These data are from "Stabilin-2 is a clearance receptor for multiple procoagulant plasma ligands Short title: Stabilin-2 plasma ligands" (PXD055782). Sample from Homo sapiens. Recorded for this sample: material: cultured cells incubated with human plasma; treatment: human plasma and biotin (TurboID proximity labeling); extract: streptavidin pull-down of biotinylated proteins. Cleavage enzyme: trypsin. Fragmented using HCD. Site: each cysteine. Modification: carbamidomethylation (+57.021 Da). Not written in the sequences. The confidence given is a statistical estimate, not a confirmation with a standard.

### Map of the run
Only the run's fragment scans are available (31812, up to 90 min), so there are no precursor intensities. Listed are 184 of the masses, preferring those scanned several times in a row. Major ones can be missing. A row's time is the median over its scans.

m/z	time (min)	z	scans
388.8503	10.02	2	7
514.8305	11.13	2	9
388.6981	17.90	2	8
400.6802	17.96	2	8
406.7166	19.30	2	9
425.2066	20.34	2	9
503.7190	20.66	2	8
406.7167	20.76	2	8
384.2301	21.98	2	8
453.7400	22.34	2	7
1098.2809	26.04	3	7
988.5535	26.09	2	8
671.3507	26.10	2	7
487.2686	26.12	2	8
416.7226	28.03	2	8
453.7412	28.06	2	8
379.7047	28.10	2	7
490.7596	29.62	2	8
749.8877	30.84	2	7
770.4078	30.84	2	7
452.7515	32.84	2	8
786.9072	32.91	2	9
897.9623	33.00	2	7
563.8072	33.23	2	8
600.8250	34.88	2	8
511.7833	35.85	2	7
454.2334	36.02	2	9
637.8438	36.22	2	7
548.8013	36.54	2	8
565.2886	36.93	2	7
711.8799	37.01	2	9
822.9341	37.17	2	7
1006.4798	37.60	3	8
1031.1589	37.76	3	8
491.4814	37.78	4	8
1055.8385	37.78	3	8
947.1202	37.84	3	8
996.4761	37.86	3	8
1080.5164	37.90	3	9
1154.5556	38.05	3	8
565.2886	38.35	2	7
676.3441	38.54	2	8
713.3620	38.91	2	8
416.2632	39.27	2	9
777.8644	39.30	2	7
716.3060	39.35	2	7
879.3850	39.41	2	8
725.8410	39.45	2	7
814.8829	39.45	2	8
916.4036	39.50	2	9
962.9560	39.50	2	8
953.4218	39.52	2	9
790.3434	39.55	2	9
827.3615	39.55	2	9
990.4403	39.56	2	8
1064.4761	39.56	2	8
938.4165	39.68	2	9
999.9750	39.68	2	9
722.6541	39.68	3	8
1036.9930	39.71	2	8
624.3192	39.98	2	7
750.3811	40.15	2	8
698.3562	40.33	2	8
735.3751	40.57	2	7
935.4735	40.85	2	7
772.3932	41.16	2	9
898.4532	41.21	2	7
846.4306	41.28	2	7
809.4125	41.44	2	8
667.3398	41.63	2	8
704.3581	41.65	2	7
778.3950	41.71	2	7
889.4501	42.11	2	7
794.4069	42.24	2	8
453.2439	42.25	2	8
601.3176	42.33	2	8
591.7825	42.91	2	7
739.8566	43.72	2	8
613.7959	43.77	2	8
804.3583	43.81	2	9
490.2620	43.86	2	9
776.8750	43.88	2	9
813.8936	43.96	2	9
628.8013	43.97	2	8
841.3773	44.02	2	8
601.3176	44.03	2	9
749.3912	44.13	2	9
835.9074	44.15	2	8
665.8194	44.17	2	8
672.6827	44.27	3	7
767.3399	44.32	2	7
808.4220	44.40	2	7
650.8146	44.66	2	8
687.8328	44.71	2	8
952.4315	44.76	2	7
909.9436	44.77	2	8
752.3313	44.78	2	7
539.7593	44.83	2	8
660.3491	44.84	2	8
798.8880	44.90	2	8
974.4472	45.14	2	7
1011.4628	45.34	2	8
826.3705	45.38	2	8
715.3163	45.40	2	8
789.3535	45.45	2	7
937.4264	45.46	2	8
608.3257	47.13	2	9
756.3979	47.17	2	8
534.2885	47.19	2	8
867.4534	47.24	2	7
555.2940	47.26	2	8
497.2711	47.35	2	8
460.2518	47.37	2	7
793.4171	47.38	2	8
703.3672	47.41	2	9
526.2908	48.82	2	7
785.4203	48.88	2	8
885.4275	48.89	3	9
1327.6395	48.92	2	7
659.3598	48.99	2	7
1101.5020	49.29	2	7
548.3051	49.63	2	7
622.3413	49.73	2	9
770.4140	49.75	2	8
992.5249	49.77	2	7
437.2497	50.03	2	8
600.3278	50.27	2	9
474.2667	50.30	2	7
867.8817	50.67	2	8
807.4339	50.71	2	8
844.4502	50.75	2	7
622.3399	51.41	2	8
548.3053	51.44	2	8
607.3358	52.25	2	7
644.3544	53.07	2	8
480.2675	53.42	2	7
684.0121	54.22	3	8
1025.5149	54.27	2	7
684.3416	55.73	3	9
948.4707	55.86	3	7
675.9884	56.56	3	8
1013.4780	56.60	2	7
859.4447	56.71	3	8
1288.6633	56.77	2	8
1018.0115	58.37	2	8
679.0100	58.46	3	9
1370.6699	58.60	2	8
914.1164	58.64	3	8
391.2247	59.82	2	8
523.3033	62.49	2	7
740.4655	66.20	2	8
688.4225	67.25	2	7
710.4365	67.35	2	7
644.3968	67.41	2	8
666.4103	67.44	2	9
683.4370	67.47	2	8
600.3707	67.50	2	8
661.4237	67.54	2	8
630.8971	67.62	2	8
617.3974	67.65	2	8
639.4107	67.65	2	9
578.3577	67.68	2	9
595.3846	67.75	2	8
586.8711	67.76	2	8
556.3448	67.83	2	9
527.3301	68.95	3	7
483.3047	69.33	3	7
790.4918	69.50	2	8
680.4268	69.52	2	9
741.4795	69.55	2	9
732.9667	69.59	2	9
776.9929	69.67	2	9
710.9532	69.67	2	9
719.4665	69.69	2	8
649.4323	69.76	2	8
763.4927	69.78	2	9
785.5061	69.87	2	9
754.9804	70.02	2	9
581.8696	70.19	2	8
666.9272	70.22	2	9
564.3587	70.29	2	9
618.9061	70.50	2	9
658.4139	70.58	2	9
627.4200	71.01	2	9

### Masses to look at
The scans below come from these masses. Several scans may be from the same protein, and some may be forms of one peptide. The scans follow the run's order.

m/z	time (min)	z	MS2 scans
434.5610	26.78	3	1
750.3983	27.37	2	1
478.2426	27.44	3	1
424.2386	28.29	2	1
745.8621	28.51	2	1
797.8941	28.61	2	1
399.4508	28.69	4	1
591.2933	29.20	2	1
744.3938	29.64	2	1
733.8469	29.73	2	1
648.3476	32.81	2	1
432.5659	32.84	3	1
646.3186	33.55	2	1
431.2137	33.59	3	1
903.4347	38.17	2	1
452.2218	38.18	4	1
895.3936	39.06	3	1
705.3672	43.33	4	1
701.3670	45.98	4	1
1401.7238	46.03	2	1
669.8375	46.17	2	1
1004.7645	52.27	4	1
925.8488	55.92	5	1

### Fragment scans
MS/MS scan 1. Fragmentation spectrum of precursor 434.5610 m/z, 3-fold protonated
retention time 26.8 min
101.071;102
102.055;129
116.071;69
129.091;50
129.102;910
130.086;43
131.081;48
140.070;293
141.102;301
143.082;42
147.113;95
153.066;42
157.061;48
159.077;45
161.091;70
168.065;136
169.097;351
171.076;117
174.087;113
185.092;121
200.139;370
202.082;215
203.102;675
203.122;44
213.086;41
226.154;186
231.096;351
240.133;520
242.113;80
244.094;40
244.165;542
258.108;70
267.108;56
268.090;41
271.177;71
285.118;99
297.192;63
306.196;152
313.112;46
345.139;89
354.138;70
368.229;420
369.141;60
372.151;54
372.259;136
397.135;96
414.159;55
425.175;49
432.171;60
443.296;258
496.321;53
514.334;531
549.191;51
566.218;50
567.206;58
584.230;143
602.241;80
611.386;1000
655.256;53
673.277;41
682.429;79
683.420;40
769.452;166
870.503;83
Peaks accounted for: y1 at 147.113; y2 at 244.165; y3 at 372.259; y4 at 443.296; y5 at 514.334; y6 at 611.386; y6^2 at 306.196; y7 at 682.429; y8 at 769.452; y9 at 870.503; b2 at 231.096; b3 at 345.139; b4 at 432.171; y1-H2O at 129.102; y1-NH3 at 130.086; y2-H2O at 226.154; b2-H2O at 213.086; b4-H2O at 414.159; b6-H2O at 602.241; b7-H2O at 673.277; a2 at 203.102; SA-CO internal at 131.081; AP-CO internal at 141.102; AA internal at 143.082; SA internal at 159.077; AP internal at 169.097; NS-CO internal at 174.087; AK internal at 200.139; NS internal at 202.082; APA internal at 240.133; EN internal at 244.094; AAK internal at 271.177; AKP internal at 297.192; PAAK internal at 368.229; E immonium at 102.055
Top candidate: TENSTSAPAAKPK
Certainty: 99%

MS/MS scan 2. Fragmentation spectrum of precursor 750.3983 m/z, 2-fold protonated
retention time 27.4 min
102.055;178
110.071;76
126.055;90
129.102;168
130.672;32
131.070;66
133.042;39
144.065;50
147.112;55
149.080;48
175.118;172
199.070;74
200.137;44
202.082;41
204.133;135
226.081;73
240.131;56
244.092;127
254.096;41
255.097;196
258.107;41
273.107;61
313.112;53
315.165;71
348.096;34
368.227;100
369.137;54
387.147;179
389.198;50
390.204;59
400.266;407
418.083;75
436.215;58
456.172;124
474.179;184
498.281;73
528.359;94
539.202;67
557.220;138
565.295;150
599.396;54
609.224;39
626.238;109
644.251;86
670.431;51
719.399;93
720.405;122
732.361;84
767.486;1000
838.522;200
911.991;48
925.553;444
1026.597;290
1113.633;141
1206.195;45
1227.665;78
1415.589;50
Peaks accounted for: y1 at 175.118; y3 at 400.266; y4 at 528.359; y5 at 599.396; y6 at 670.431; y7 at 767.486; y8 at 838.522; y9 at 925.553; y10 at 1026.597; y11 at 1113.633; y12 at 1227.665; b1 at 144.065; b2 at 273.107; b3 at 387.147; b4 at 474.179; b2-H2O at 255.097; b3-H2O at 369.137; b4-H2O at 456.172; b5-H2O at 557.220; b6-H2O at 644.251; AK internal at 200.137; NS internal at 202.082; EN-H2O internal at 226.081; APA internal at 240.131; EN internal at 244.092; PAAK internal at 368.227; E immonium at 102.055
Top candidate: [Acetyl]-TENSTSAPAAKPKR
Certainty: 90%

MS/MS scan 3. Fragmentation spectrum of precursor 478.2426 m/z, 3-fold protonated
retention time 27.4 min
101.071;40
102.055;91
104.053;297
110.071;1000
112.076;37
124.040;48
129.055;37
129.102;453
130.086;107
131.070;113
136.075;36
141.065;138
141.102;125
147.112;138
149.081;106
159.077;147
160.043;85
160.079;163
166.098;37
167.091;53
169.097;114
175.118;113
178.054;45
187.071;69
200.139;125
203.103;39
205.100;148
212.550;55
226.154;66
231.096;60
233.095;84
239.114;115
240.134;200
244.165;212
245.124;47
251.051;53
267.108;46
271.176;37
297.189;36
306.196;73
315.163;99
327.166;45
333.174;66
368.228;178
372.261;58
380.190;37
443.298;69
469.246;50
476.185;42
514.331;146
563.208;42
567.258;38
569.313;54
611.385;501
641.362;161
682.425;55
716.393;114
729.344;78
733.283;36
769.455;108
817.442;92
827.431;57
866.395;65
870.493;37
Relative to scan 1, this peptide measures about 131.04 Da heavier. Recurring here: scan 1's y3, y4, y5, y6, y6^2, y7, y8 and y9. Shifted by that mass: that scan's b3 to 476.185 (b4 here), b4 to 563.208 (b5 here).
Peaks accounted for: y1 at 147.112; y2 at 244.165; y3 at 372.261; y4 at 443.298; y5 at 514.331; y6 at 611.385; y6^2 at 306.196; y7 at 682.425; y8 at 769.455; y9 at 870.493; b2 at 233.095; b4 at 476.185; b5 at 563.208; y1-H2O at 129.102; y1-NH3 at 130.086; y2-H2O at 226.154; b7-H2O at 733.283; a2 at 205.100; APA internal at 240.134; AAK internal at 271.176; AKP internal at 297.189; SAPA internal at 327.166; PAAK internal at 368.228; E immonium at 102.055; M immonium at 104.053
Top candidate: MTENSTSAPAAKPK
Certainty: 99%

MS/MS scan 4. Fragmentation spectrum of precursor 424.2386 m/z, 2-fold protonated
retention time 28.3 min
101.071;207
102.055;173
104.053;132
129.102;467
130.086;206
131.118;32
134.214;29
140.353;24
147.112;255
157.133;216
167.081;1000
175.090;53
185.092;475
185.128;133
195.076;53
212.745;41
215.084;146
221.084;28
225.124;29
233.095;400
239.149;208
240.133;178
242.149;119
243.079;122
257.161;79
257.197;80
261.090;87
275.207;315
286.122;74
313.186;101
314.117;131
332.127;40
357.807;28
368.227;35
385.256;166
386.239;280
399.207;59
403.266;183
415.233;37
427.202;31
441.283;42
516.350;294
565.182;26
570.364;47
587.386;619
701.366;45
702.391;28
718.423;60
Peaks accounted for: y1 at 147.112; y2 at 275.207; y3 at 403.266; y4 at 516.350; y5 at 587.386; y6 at 718.423; b2 at 261.090; b3 at 332.127; b6 at 701.366; y1-H2O at 129.102; y1-NH3 at 130.086; y2-H2O at 257.197; y3-H2O at 385.256; y3-NH3 at 386.239; y5-NH3 at 570.364; b2-H2O at 243.079; b3-H2O at 314.117; b4-H2O at 427.202; a1 at 102.055; a2 at 233.095; parent-H2O^2 at 415.233; AL-CO internal at 157.133; AL internal at 185.128; LQ internal at 242.149; QK internal at 257.161; ALQ internal at 313.186; ALQK internal at 441.283; Q immonium at 101.071; M immonium at 104.053
Top candidate: EMALQKK
Certainty: 99%

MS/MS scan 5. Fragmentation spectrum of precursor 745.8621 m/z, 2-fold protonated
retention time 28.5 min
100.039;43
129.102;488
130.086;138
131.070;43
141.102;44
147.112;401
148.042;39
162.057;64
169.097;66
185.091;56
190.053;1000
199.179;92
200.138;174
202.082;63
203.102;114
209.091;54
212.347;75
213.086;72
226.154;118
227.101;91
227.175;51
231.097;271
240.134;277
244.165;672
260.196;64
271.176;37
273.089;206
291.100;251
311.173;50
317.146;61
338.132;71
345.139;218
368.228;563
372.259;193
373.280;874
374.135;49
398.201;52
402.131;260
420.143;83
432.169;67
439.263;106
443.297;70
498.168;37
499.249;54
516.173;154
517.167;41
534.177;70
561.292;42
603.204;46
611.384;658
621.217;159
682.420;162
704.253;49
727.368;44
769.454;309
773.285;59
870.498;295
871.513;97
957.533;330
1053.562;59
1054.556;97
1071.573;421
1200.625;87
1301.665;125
Against scan 3, the neutral mass is about 58.00 Da heavier. The peaks in common include that scan's y1, y2, y3, y4, y6, y7, y8 and y9. Shifted by that mass: scan 3's b2 to 291.100, b5 to 621.217.
Peaks accounted for: y1 at 147.112; y2 at 244.165; y3 at 372.259; y4 at 443.297; y6 at 611.384; y7 at 682.420; y8 at 769.454; y9 at 870.498; y10 at 957.533; y11 at 1071.573; y12 at 1200.625; y13 at 1301.665; b1 at 190.053; b2 at 291.100; b3 at 420.143; b5 at 621.217; y1-H2O at 129.102; y1-NH3 at 130.086; y2-H2O at 226.154; y11-H2O at 1053.562; y11-NH3 at 1054.556; b2-CH4SO at 227.101; b2-H2O at 273.089; b3-H2O at 402.131; b4-H2O at 516.173; b5-H2O at 603.204; b6-H2O at 704.253; a1 at 162.057; AP-CO internal at 141.102; AP internal at 169.097; AK internal at 200.138; NS internal at 202.082; TE-CO internal at 203.102; TE-H2O internal at 213.086; TE internal at 231.097; APA internal at 240.134; AAK internal at 271.176; APAA internal at 311.173; TEN internal at 345.139; PAAK internal at 368.228; TENS internal at 432.169
Top candidate: [Acetyl]-M[Oxidation]TENSTSAPAAKPK
Certainty: 99%

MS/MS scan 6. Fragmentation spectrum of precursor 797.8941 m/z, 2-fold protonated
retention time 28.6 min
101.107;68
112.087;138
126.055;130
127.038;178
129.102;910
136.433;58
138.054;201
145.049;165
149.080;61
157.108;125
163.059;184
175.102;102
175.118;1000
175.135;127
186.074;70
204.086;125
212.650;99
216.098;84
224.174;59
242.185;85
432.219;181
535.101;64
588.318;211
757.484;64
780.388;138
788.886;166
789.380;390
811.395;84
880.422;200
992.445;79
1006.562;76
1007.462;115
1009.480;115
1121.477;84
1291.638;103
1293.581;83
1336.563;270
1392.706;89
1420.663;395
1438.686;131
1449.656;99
Peaks accounted for: y1 at 175.118; y3 at 432.219; y4 at 588.318; y6 at 880.422; b2 at 242.185; b8 at 1007.462; b11 at 1420.663; y1-H2O at 157.108; y7-NH3 at 992.445; y8-NH3 at 1121.477; y10-NH3 at 1336.563; y11-NH3 at 1449.656; b2-H2O at 224.174; a1 at 101.107; parent-H2O^2 at 788.886; parent-NH3^2 at 789.380; SQ internal at 216.098; R-NH3 immonium at 112.087
Top candidate: KLSQEEYERQER
Certainty: 99%

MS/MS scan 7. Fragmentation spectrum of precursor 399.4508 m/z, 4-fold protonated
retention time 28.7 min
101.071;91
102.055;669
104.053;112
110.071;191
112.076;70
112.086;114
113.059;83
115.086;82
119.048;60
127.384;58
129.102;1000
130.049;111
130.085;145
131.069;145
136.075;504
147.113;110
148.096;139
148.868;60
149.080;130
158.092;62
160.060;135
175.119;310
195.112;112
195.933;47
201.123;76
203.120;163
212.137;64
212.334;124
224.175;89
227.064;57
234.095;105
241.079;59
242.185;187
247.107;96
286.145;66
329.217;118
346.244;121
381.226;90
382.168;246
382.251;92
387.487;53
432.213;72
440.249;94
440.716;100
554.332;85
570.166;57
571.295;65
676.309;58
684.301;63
Same neutral mass as scan 6, in a different charge state and at about the same time. The peaks in common include scan 6's b2, y1 and y3.
Peaks accounted for: y1 at 175.119; y3 at 432.213; y6^2 at 440.716; b2 at 242.185; b3 at 329.217; y1-NH3 at 158.092; y2-H2O at 286.145; y4-NH3 at 571.295; b2-H2O at 224.175; b4-NH3 at 440.249; Q immonium at 101.071; E immonium at 102.055; R-NH3 immonium at 112.086; Y immonium at 136.075
Top candidate: KLSQEEYERQER
Certainty: 90%

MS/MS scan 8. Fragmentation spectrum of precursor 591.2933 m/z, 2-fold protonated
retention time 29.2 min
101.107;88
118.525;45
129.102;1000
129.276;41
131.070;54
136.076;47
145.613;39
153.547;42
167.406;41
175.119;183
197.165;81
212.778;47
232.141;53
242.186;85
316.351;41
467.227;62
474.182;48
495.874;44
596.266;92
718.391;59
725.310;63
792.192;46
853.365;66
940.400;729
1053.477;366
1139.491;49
Relative to scan 6, this peptide measures about 413.20 Da lighter. The peaks in common include that scan's b2 and y1. Moved by the same mass: that scan's y6 to 467.227 (y3 here).
Peaks accounted for: y1 at 175.119; y3 at 467.227; y4 at 596.266; y5 at 725.310; y6 at 853.365; y7 at 940.400; y8 at 1053.477; b2 at 242.186; a1 at 101.107; SQEE internal at 474.182; Y immonium at 136.076
Top candidate: KLSQEEYER
Certainty: 99%

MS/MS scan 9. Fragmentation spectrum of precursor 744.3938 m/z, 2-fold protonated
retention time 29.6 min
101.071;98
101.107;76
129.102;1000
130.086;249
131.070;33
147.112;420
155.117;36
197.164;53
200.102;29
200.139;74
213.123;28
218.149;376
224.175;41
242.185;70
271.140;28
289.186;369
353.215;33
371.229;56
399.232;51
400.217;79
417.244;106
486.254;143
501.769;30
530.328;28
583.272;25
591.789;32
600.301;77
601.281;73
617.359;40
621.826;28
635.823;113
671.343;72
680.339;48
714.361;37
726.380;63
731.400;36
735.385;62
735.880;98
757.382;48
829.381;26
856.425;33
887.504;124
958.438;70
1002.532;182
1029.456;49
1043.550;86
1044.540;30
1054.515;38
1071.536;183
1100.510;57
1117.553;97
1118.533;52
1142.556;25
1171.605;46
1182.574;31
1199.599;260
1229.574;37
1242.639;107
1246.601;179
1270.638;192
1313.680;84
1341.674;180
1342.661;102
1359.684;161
Peaks accounted for: y1 at 147.112; y2 at 218.149; y3 at 289.186; y4 at 417.244; y5 at 530.328; y6 at 617.359; y7 at 731.400; y8 at 887.504; y9 at 1002.532; y9^2 at 501.769; y10 at 1117.553; y11 at 1246.601; y12 at 1359.684; y12^2 at 680.339; b2 at 242.185; b3 at 371.229; b4 at 486.254; b5 at 601.281; b6 at 757.382; b9 at 1071.536; b10 at 1199.599; b10^2 at 600.301; b11 at 1270.638; b11^2 at 635.823; b12 at 1341.674; b12^2 at 671.343; y1-H2O at 129.102; y1-NH3 at 130.086; y2-H2O at 200.139; y4-H2O at 399.232; y4-NH3 at 400.217; y11-NH3 at 1229.574; y12-NH3 at 1342.661; b2-H2O at 224.175; b3-H2O at 353.215; b5-H2O at 583.272; b9-NH3 at 1054.515; b10-NH3 at 1182.574; b10-NH3^2 at 591.789; a1 at 101.107; a9 at 1043.550; a10 at 1171.605; a11 at 1242.639; a12 at 1313.680; parent-H2O^2 at 735.385; parent-NH3^2 at 735.880; QA internal at 200.102; QAA internal at 271.140; Q immonium at 101.071
Top candidate: KLEDDRNSLQAAK
Certainty: 99%

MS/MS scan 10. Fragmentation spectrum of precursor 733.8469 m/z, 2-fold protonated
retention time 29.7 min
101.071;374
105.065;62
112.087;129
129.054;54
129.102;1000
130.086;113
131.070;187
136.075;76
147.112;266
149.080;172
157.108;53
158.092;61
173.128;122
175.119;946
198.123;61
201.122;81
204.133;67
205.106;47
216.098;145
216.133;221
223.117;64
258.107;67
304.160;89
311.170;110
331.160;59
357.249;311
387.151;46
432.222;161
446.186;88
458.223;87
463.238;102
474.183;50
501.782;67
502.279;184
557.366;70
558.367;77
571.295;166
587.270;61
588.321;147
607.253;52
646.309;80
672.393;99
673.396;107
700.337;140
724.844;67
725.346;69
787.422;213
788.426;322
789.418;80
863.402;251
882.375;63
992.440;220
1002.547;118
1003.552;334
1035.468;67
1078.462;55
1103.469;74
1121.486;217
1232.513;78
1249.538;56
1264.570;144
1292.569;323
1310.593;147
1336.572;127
Relative to scan 6, this peptide measures about 128.09 Da lighter. Recurring here: scan 6's y1, y3 and y4. Moved by the same mass: scan 6's b11 to 1292.569 (b10 here).
Peaks accounted for: y1 at 175.119; y2 at 304.160; y3 at 432.222; y4 at 588.321; b2 at 201.122; b4 at 458.223; b5 at 587.270; b8 at 1035.468; b10 at 1292.569; y1-H2O at 157.108; y1-NH3 at 158.092; y4-NH3 at 571.295; y5-NH3 at 700.337; y6-NH3 at 863.402; y7-NH3 at 992.440; y8-NH3 at 1121.486; y9-NH3 at 1249.538; y10-NH3 at 1336.572; b3-H2O at 311.170; a2 at 173.128; a10 at 1264.570; parent-H2O^2 at 724.844; QEE internal at 387.151; SQEE internal at 474.183; Q immonium at 101.071; R-NH3 immonium at 112.087; Y immonium at 136.075; parent-H2O^2 13C at 725.346
Top candidate: LSQEEYERQER
Certainty: 99%

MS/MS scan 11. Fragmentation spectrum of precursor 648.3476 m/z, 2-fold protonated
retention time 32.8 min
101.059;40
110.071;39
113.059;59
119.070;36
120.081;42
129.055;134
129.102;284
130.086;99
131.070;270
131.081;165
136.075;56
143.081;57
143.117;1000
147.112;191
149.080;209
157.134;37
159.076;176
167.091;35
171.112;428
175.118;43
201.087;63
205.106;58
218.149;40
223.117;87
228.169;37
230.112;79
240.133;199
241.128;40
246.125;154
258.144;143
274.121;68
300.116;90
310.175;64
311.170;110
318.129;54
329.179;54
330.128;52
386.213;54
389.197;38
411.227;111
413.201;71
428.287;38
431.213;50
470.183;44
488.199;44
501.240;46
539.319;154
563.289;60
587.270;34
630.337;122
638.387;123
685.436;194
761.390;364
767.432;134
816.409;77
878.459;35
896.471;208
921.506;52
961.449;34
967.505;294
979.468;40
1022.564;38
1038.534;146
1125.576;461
Peaks accounted for: y1 at 147.112; y2 at 310.175; y3 at 411.227; y4 at 539.319; y5 at 638.387; y6 at 767.432; y7 at 896.471; y8 at 967.505; y9 at 1038.534; y10 at 1125.576; y10^2 at 563.289; b2 at 171.112; b3 at 258.144; b4 at 329.179; y1-H2O at 129.102; y1-NH3 at 130.086; y7-H2O at 878.459; b3-H2O at 240.133; b4-H2O at 311.170; a2 at 143.117; SA-CO internal at 131.081; AA internal at 143.081; SA internal at 159.076; AE internal at 201.087; VK internal at 228.169; SAA internal at 230.112; AEE internal at 330.128; Y immonium at 136.075
Top candidate: AVSAAEEVKTYK
Certainty: 99%

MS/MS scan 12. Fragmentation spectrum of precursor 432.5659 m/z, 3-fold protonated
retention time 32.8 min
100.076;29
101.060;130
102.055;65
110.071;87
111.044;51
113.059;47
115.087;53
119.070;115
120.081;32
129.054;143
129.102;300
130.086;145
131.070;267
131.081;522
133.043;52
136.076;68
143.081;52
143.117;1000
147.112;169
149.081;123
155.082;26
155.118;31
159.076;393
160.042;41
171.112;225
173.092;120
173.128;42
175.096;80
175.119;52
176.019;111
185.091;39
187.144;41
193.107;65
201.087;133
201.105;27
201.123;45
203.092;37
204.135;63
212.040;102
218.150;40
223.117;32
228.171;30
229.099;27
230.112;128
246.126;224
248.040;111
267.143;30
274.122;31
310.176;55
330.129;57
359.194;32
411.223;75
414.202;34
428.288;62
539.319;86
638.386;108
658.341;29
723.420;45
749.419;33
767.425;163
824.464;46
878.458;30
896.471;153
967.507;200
Same neutral mass as scan 11, at another charge and at about the same time. The peaks in common include scan 11's y1, y2, y3, y4, y5, y6, y7 and y8.
Peaks accounted for: y1 at 147.112; y2 at 310.176; y3 at 411.223; y4 at 539.319; y5 at 638.386; y6 at 767.425; y7 at 896.471; y8 at 967.507; b2 at 171.112; y1-H2O at 129.102; y1-NH3 at 130.086; y6-H2O at 749.419; y7-H2O at 878.458; a2 at 143.117; SAA internal at 230.112; AEE internal at 330.129; E immonium at 102.055; Y immonium at 136.076
Top candidate: AVSAAEEVKTYK
Certainty: 99%

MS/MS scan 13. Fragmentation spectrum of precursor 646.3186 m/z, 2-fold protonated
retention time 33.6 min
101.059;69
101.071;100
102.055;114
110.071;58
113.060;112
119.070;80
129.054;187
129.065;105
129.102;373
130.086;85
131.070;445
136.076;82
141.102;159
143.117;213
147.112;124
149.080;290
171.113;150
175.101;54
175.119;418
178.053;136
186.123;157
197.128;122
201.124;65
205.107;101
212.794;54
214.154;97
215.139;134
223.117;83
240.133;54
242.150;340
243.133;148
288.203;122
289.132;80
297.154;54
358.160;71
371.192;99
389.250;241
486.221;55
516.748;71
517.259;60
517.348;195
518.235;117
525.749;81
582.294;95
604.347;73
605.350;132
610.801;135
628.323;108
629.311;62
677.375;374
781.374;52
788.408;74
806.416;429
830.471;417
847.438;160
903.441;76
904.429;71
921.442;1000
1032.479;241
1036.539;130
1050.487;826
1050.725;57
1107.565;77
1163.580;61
Peaks accounted for: y1 at 175.119; y2 at 288.203; y3 at 389.250; y4 at 517.348; y5 at 677.375; y6 at 806.416; y7 at 921.442; y8 at 1050.487; y8^2 at 525.749; y9 at 1163.580; y9^2 at 582.294; y10^2 at 610.801; b2 at 129.065; b3 at 242.150; b4 at 371.192; b5 at 486.221; y6-H2O at 788.408; y7-H2O at 903.441; y7-NH3 at 904.429; y8-H2O at 1032.479; y8-H2O^2 at 516.748; a2 at 101.071; a3 at 214.154; GL-CO internal at 143.117; GL internal at 171.113; TL-H2O internal at 197.128; TL internal at 215.139; LE internal at 243.133; CK internal at 289.132; LED internal at 358.160; E immonium at 102.055
Top candidate: AGLEDECKTLR
Certainty: 99%

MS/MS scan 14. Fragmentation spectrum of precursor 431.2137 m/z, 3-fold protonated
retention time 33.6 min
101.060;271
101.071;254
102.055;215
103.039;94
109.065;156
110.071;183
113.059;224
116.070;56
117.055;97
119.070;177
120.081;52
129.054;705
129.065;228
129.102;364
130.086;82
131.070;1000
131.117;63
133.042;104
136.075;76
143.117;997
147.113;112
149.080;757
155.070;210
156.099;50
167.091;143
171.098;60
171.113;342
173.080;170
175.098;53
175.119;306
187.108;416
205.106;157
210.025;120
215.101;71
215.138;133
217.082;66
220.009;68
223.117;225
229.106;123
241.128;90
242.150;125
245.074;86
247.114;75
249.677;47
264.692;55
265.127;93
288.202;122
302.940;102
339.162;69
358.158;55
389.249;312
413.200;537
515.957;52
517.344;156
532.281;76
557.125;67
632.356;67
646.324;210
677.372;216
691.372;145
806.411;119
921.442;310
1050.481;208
The same neutral mass as scan 13, in a different charge state and at about the same time. The peaks in common include scan 13's y1, y2, y3, y4, y5, y6, y7 and y8.
Peaks accounted for: y1 at 175.119; y2 at 288.202; y3 at 389.249; y4 at 517.344; y5 at 677.372; y6 at 806.411; y7 at 921.442; y8 at 1050.481; b2 at 129.065; b3 at 242.150; a2 at 101.071; E immonium at 102.055; C(cam) immonium at 133.042
Top candidate: AGLEDECKTLR
Certainty: 99%

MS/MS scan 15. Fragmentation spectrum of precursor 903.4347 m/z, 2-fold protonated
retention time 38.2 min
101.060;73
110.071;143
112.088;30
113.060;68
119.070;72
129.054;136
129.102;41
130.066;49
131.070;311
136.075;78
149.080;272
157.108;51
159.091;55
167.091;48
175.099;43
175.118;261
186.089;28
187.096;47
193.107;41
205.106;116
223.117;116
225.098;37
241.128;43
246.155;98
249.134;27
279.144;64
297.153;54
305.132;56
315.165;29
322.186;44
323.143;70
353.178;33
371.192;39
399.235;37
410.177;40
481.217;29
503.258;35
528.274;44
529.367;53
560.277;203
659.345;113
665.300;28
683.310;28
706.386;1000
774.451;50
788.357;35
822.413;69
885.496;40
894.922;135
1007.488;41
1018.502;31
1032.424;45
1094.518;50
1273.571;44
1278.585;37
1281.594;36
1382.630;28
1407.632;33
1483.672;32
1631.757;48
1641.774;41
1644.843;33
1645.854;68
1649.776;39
Peaks accounted for: y1 at 175.118; y6 at 774.451; y8 at 1018.502; y10 at 1278.585; y11 at 1407.632; y13 at 1649.776; b3 at 399.235; b4 at 528.274; b6 at 788.357; b8 at 1032.424; b10 at 1273.571; b13 at 1631.757; y1-H2O at 157.108; parent-NH3^2 at 894.922
Top candidate: RIEEMEDELQKTER
Certainty: 99%

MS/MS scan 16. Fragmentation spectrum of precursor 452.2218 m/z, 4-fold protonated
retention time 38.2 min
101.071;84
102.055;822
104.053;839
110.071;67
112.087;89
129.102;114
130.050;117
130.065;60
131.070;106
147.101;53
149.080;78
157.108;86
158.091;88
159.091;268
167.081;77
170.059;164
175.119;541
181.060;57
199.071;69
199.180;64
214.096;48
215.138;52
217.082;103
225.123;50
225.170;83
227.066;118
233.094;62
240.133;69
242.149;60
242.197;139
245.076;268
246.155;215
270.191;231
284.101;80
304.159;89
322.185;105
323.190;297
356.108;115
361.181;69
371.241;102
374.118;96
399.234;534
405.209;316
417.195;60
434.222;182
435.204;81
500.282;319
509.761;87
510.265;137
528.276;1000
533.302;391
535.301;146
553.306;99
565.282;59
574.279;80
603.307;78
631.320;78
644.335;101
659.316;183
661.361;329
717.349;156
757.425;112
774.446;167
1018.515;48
Same neutral mass as scan 15, in a different charge state and at about the same time. Shared peaks include that scan's b3, b4, y1, y6 and y8.
Peaks accounted for: y1 at 175.119; y2 at 304.159; y3 at 405.209; y4 at 533.302; y5 at 661.361; y6 at 774.446; y8 at 1018.515; y8^2 at 509.761; y9^2 at 574.279; b2 at 270.191; b3 at 399.234; b4 at 528.276; b5 at 659.316; y1-H2O at 157.108; y1-NH3 at 158.091; y5-NH3 at 644.335; y6-NH3 at 757.425; y9-H2O^2 at 565.282; b4-H2O at 510.265; a2 at 242.197; a3 at 371.241; a4 at 500.282; a5 at 631.320; ED-CO internal at 217.082; ED-H2O internal at 227.066; LQ internal at 242.149; ED internal at 245.076; EDE-H2O internal at 356.108; EDE internal at 374.118; Q immonium at 101.071; E immonium at 102.055; M immonium at 104.053; R-NH3 immonium at 112.087
Top candidate: RIEEMEDELQKTER
Certainty: 99%

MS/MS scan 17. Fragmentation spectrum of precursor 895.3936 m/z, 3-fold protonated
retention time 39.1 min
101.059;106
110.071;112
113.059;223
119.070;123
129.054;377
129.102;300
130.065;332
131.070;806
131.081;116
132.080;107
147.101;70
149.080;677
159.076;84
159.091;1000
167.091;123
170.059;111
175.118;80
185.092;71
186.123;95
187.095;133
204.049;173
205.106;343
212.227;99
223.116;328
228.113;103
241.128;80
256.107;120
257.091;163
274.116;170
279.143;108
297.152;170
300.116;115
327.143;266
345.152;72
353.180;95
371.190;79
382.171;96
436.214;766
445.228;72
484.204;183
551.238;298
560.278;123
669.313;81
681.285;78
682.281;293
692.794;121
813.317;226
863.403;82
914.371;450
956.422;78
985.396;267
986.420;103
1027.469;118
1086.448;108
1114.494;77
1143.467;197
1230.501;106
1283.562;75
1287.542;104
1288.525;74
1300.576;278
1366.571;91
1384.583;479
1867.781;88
Peaks accounted for: y1 at 175.118; y4 at 436.214; y5 at 551.238; y6 at 682.281; y7 at 813.317; y8 at 914.371; y9 at 985.396; y10 at 1086.448; y11 at 1143.467; y12 at 1230.501; y13 at 1287.542; y14 at 1384.583; y14^2 at 692.794; y19 at 1867.781; b2 at 274.116; b3 at 345.152; b13 at 1300.576; y9-H2O^2 at 484.204; y14-H2O at 1366.571; b2-H2O at 256.107; b3-H2O at 327.143; b13-NH3 at 1283.562; SA-CO internal at 131.081; SA internal at 159.076; PS internal at 185.092; GK internal at 186.123; PSD internal at 300.116; W immonium at 159.091
Top candidate: WSAEASGKPSPSDPGSGTATMMN[Deamidated]SSSR
Certainty: 99%

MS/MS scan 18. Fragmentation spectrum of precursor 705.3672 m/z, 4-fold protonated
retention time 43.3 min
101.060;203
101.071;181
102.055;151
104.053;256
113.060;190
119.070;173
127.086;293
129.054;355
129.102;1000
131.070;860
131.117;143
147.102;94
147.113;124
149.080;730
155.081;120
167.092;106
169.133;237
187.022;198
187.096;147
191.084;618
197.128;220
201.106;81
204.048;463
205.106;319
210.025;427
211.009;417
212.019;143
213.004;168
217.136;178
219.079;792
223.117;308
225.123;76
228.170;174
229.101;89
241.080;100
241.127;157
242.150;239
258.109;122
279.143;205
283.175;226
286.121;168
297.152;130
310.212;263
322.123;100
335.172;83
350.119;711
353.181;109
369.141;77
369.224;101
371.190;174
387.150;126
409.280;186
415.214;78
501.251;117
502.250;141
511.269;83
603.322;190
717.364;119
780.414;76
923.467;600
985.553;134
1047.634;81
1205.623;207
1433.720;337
Peaks accounted for: y3 at 369.224; y8 at 923.467; y11 at 1205.623; y11^2 at 603.322; y13 at 1433.720; y13^2 at 717.364; y18^2 at 985.553; b2 at 219.079; b3 at 350.119; b2-CH4SO at 155.081; b3-CH4SO at 286.121; a2 at 191.084; a3 at 322.123; PGK internal at 283.175; PVI internal at 310.212; LQE-H2O internal at 353.181; QEE-H2O internal at 369.141; LQE internal at 371.190; QEE internal at 387.150; PVIV internal at 409.280; PMPGK internal at 511.269; Q immonium at 101.071; E immonium at 102.055; M immonium at 104.053
Top candidate: M[Oxidation]AMLQEEPVIVKPMPGKPNTQNPPR
Certainty: 85%
Other contenders: MAM[Oxidation]LQEEPVIVKPMPGKPNTQNPPR (prob. 5%)
Same sequence; the site is what is uncertain.

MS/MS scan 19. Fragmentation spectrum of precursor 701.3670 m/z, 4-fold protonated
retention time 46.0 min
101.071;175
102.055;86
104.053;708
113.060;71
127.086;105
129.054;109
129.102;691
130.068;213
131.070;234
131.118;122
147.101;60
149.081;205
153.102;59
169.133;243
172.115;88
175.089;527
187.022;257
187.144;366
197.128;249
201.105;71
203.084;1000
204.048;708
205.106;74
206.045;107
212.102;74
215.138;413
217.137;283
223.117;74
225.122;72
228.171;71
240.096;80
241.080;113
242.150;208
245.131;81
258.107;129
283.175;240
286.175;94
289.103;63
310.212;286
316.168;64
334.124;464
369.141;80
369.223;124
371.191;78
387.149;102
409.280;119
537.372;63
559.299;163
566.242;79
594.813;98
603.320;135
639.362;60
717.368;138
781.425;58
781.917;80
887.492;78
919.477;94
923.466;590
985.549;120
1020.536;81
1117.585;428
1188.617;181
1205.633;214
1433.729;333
Relative to scan 18, this peptide measures about 16.00 Da lighter. Recurring here: that scan's y3, y8, y11, y11^2, y13, y13^2 and y18^2. Shifted by that mass: scan 18's b2 to 203.084, b3 to 334.124.
Peaks accounted for: y3 at 369.223; y8 at 923.466; y11 at 1205.633; y11^2 at 603.320; y13 at 1433.729; y13^2 at 717.368; y16^2 at 887.492; y18^2 at 985.549; b2 at 203.084; b3 at 334.124; y11-NH3 at 1188.617; y11-NH3^2 at 594.813; a2 at 175.089; PGK internal at 283.175; PVI internal at 310.212; AML internal at 316.168; QEE-H2O internal at 369.141; LQE internal at 371.191; QEE internal at 387.149; PVIV internal at 409.280; PVIVK internal at 537.372; Q immonium at 101.071; E immonium at 102.055; M immonium at 104.053
Top candidate: MAMLQEEPVIVKPMPGKPNTQNPPR
Certainty: 90%

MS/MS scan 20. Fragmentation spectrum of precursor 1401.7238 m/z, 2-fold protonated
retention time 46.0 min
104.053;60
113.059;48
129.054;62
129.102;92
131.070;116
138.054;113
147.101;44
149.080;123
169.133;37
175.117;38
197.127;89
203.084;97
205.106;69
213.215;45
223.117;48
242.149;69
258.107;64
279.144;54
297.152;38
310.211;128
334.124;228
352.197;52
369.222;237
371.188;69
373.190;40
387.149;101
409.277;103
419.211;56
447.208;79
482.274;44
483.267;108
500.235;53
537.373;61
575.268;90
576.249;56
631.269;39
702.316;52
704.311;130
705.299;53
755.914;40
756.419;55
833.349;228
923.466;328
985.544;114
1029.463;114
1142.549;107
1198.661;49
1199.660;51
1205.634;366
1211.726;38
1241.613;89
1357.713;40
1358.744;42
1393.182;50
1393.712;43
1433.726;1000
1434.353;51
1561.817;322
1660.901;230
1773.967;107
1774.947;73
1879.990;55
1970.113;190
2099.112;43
The same neutral mass as scan 19, at another charge and at about the same time. Recurring here: scan 19's b2, b3, y3, y8, y11, y13 and y18^2.
Peaks accounted for: y1 at 175.117; y3 at 369.222; y4 at 483.267; y8 at 923.466; y11 at 1205.634; y13 at 1433.726; y14 at 1561.817; y15 at 1660.901; y16 at 1773.967; y18 at 1970.113; y18^2 at 985.544; y19 at 2099.112; b2 at 203.084; b3 at 334.124; b4 at 447.208; b5 at 575.268; b6 at 704.311; b7 at 833.349; b9 at 1029.463; b10 at 1142.549; b11 at 1241.613; b17 at 1879.990; y3-NH3 at 352.197; a4 at 419.211; PV-CO internal at 169.133; PV internal at 197.127; LQ internal at 242.149; QE internal at 258.107; PVI internal at 310.211; MLQ internal at 373.190; QEE internal at 387.149; PVIV internal at 409.277; LQEE internal at 500.235; PVIVK internal at 537.373; M immonium at 104.053
Top candidate: MAMLQEEPVIVKPMPGKPNTQNPPR
Certainty: 99%

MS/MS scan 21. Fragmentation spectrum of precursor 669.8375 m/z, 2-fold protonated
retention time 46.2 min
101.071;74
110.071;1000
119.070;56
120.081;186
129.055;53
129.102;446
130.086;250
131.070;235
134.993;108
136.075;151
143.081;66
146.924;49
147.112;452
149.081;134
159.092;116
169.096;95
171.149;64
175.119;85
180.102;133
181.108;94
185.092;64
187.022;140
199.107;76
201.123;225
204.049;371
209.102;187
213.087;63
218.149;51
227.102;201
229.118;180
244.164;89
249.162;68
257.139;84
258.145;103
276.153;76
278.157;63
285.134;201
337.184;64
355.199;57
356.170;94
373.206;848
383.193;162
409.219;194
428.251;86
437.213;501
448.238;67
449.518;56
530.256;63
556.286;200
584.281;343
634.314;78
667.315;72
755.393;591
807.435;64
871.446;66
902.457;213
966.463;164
Peaks accounted for: y1 at 147.112; y2 at 276.153; y3 at 373.206; y7 at 755.393; y8 at 902.457; b2 at 229.118; b4 at 437.213; b5 at 584.281; b9 at 966.463; y1-H2O at 129.102; y1-NH3 at 130.086; y2-H2O at 258.145; y3-H2O at 355.199; a2 at 201.123; a4 at 409.219; a5 at 556.286; PA internal at 169.096; AH-CO internal at 181.108; DP-CO internal at 185.092; PE-CO internal at 199.107; AH internal at 209.102; DP internal at 213.087; PE internal at 227.102; HF-CO internal at 257.139; HF internal at 285.134; AHF internal at 356.170; PAVD internal at 383.193; H immonium at 110.071; F immonium at 120.081
Top candidate: DLAHFPAVDPEK
Certainty: 99%

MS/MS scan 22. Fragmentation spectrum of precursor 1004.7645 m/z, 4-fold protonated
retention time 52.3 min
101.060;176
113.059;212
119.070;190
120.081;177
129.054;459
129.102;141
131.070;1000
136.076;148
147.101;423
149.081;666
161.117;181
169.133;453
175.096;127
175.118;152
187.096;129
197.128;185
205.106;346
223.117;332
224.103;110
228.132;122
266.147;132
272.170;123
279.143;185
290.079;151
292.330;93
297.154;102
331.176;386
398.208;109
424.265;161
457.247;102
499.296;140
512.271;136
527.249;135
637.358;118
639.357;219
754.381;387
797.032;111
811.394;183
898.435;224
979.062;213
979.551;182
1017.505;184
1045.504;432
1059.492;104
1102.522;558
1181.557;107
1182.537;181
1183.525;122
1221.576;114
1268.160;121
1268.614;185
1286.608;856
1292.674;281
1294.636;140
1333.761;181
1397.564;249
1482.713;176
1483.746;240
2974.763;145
Peaks accounted for: y1 at 175.118; y18^2 at 979.062; b4 at 424.265; b6 at 639.357; b7 at 754.381; b9 at 898.435; b10 at 1045.504; b11 at 1102.522; b13 at 1286.608; b12-H2O at 1181.557; a10 at 1017.505; PPLTVE internal at 637.358; F immonium at 120.081
Top candidate: RGPLSQN[Deamidated]GSFGPSPVSGGECSPPLTVEPPVRPLSATLNR
Certainty: 90%

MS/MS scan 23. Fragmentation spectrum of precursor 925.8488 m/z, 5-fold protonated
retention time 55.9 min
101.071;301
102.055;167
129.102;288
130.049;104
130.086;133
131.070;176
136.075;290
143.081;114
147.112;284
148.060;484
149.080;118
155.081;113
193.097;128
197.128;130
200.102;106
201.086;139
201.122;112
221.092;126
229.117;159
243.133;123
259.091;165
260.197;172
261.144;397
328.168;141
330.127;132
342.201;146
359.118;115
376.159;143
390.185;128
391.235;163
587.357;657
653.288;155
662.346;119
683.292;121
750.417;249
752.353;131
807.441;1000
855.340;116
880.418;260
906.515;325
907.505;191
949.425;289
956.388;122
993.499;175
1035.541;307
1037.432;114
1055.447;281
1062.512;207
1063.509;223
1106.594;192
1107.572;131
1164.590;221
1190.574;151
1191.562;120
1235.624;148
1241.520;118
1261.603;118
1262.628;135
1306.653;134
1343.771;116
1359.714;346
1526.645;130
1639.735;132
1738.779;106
Peaks accounted for: y1 at 147.112; y2 at 260.197; b10 at 1261.603; y1-H2O at 129.102; y1-NH3 at 130.086; Q immonium at 101.071; E immonium at 102.055; Y immonium at 136.075
Top candidate: SFHYRSQLQNHMLKHQNVRPFVCTECGMEFSQIHHLK as its M+1 isotope
Certainty: 30%
Other contenders: VEEILEQADYLYESGETEKLYQLLTQYKESEDAELLWR as its M+1 isotope (prob. 5%); VEEILEQADYLYESGETEKLYQLLTQ[Deamidated]YKESEDAELLWR (prob. 5%); VEEILEQADYLYESGETEKLYQ[Deamidated]LLTQYKESEDAELLWR (prob. 5%)

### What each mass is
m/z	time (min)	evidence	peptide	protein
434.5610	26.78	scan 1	TENSTSAPAAKPK	H1-0
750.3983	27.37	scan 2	[Acetyl]-TENSTSAPAAKPKR	H1-0
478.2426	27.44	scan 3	MTENSTSAPAAKPK	H1-0
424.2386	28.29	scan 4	EMALQKK	MIA3
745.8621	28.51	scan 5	[Acetyl]-M[Oxidation]TENSTSAPAAKPK	H1-0
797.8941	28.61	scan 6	KLSQEEYERQER	MIA3
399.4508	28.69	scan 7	KLSQEEYERQER	MIA3
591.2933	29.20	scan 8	KLSQEEYER	MIA3
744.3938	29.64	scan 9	KLEDDRNSLQAAK	MIA3
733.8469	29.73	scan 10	LSQEEYERQER	MIA3
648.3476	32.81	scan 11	AVSAAEEVKTYK	MIA3
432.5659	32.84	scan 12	AVSAAEEVKTYK	MIA3
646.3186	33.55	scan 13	AGLEDECKTLR	MIA3
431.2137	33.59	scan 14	AGLEDECKTLR	MIA3
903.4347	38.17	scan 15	RIEEMEDELQKTER	MIA3
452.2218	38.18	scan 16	RIEEMEDELQKTER	MIA3
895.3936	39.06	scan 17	WSAEASGKPSPSDPGSGTATMMN[Deamidated]SSSR	MIA3
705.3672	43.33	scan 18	M[Oxidation]AMLQEEPVIVKPMPGKPNTQNPPR (site uncertain)	MIA3
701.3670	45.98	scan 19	MAMLQEEPVIVKPMPGKPNTQNPPR	MIA3
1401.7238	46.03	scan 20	MAMLQEEPVIVKPMPGKPNTQNPPR	MIA3
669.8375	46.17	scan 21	DLAHFPAVDPEK	POGLUT2
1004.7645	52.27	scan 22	RGPLSQN[Deamidated]GSFGPSPVSGGECSPPLTVEPPVRPLSATLNR	MIA3
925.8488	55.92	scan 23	SFHYRSQLQNHMLKHQNVRPFVCTECGMEFSQIHHLK as its M+1 isotope (only a guess)	-

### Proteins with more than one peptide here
- Scans 1, 2, 3 and 5: 3 peptides of Histone H1.0 (H1-0, P07305). These scans cover residues 1-15 of its 194 residues.
- Scans 4, 6, 7, 8, 9, 10, 11, 12, 13, 14, 15, 16, 17, 18, 19, 20 and 22: 11 peptides of Transport and Golgi organization protein 1 homolog (MIA3, Q5JRA6). These scans cover residues 1494-1517, 1531-1548, 1559-1570, 1572-1585, 1633-1696 and 1716-1742 of its 1907 residues.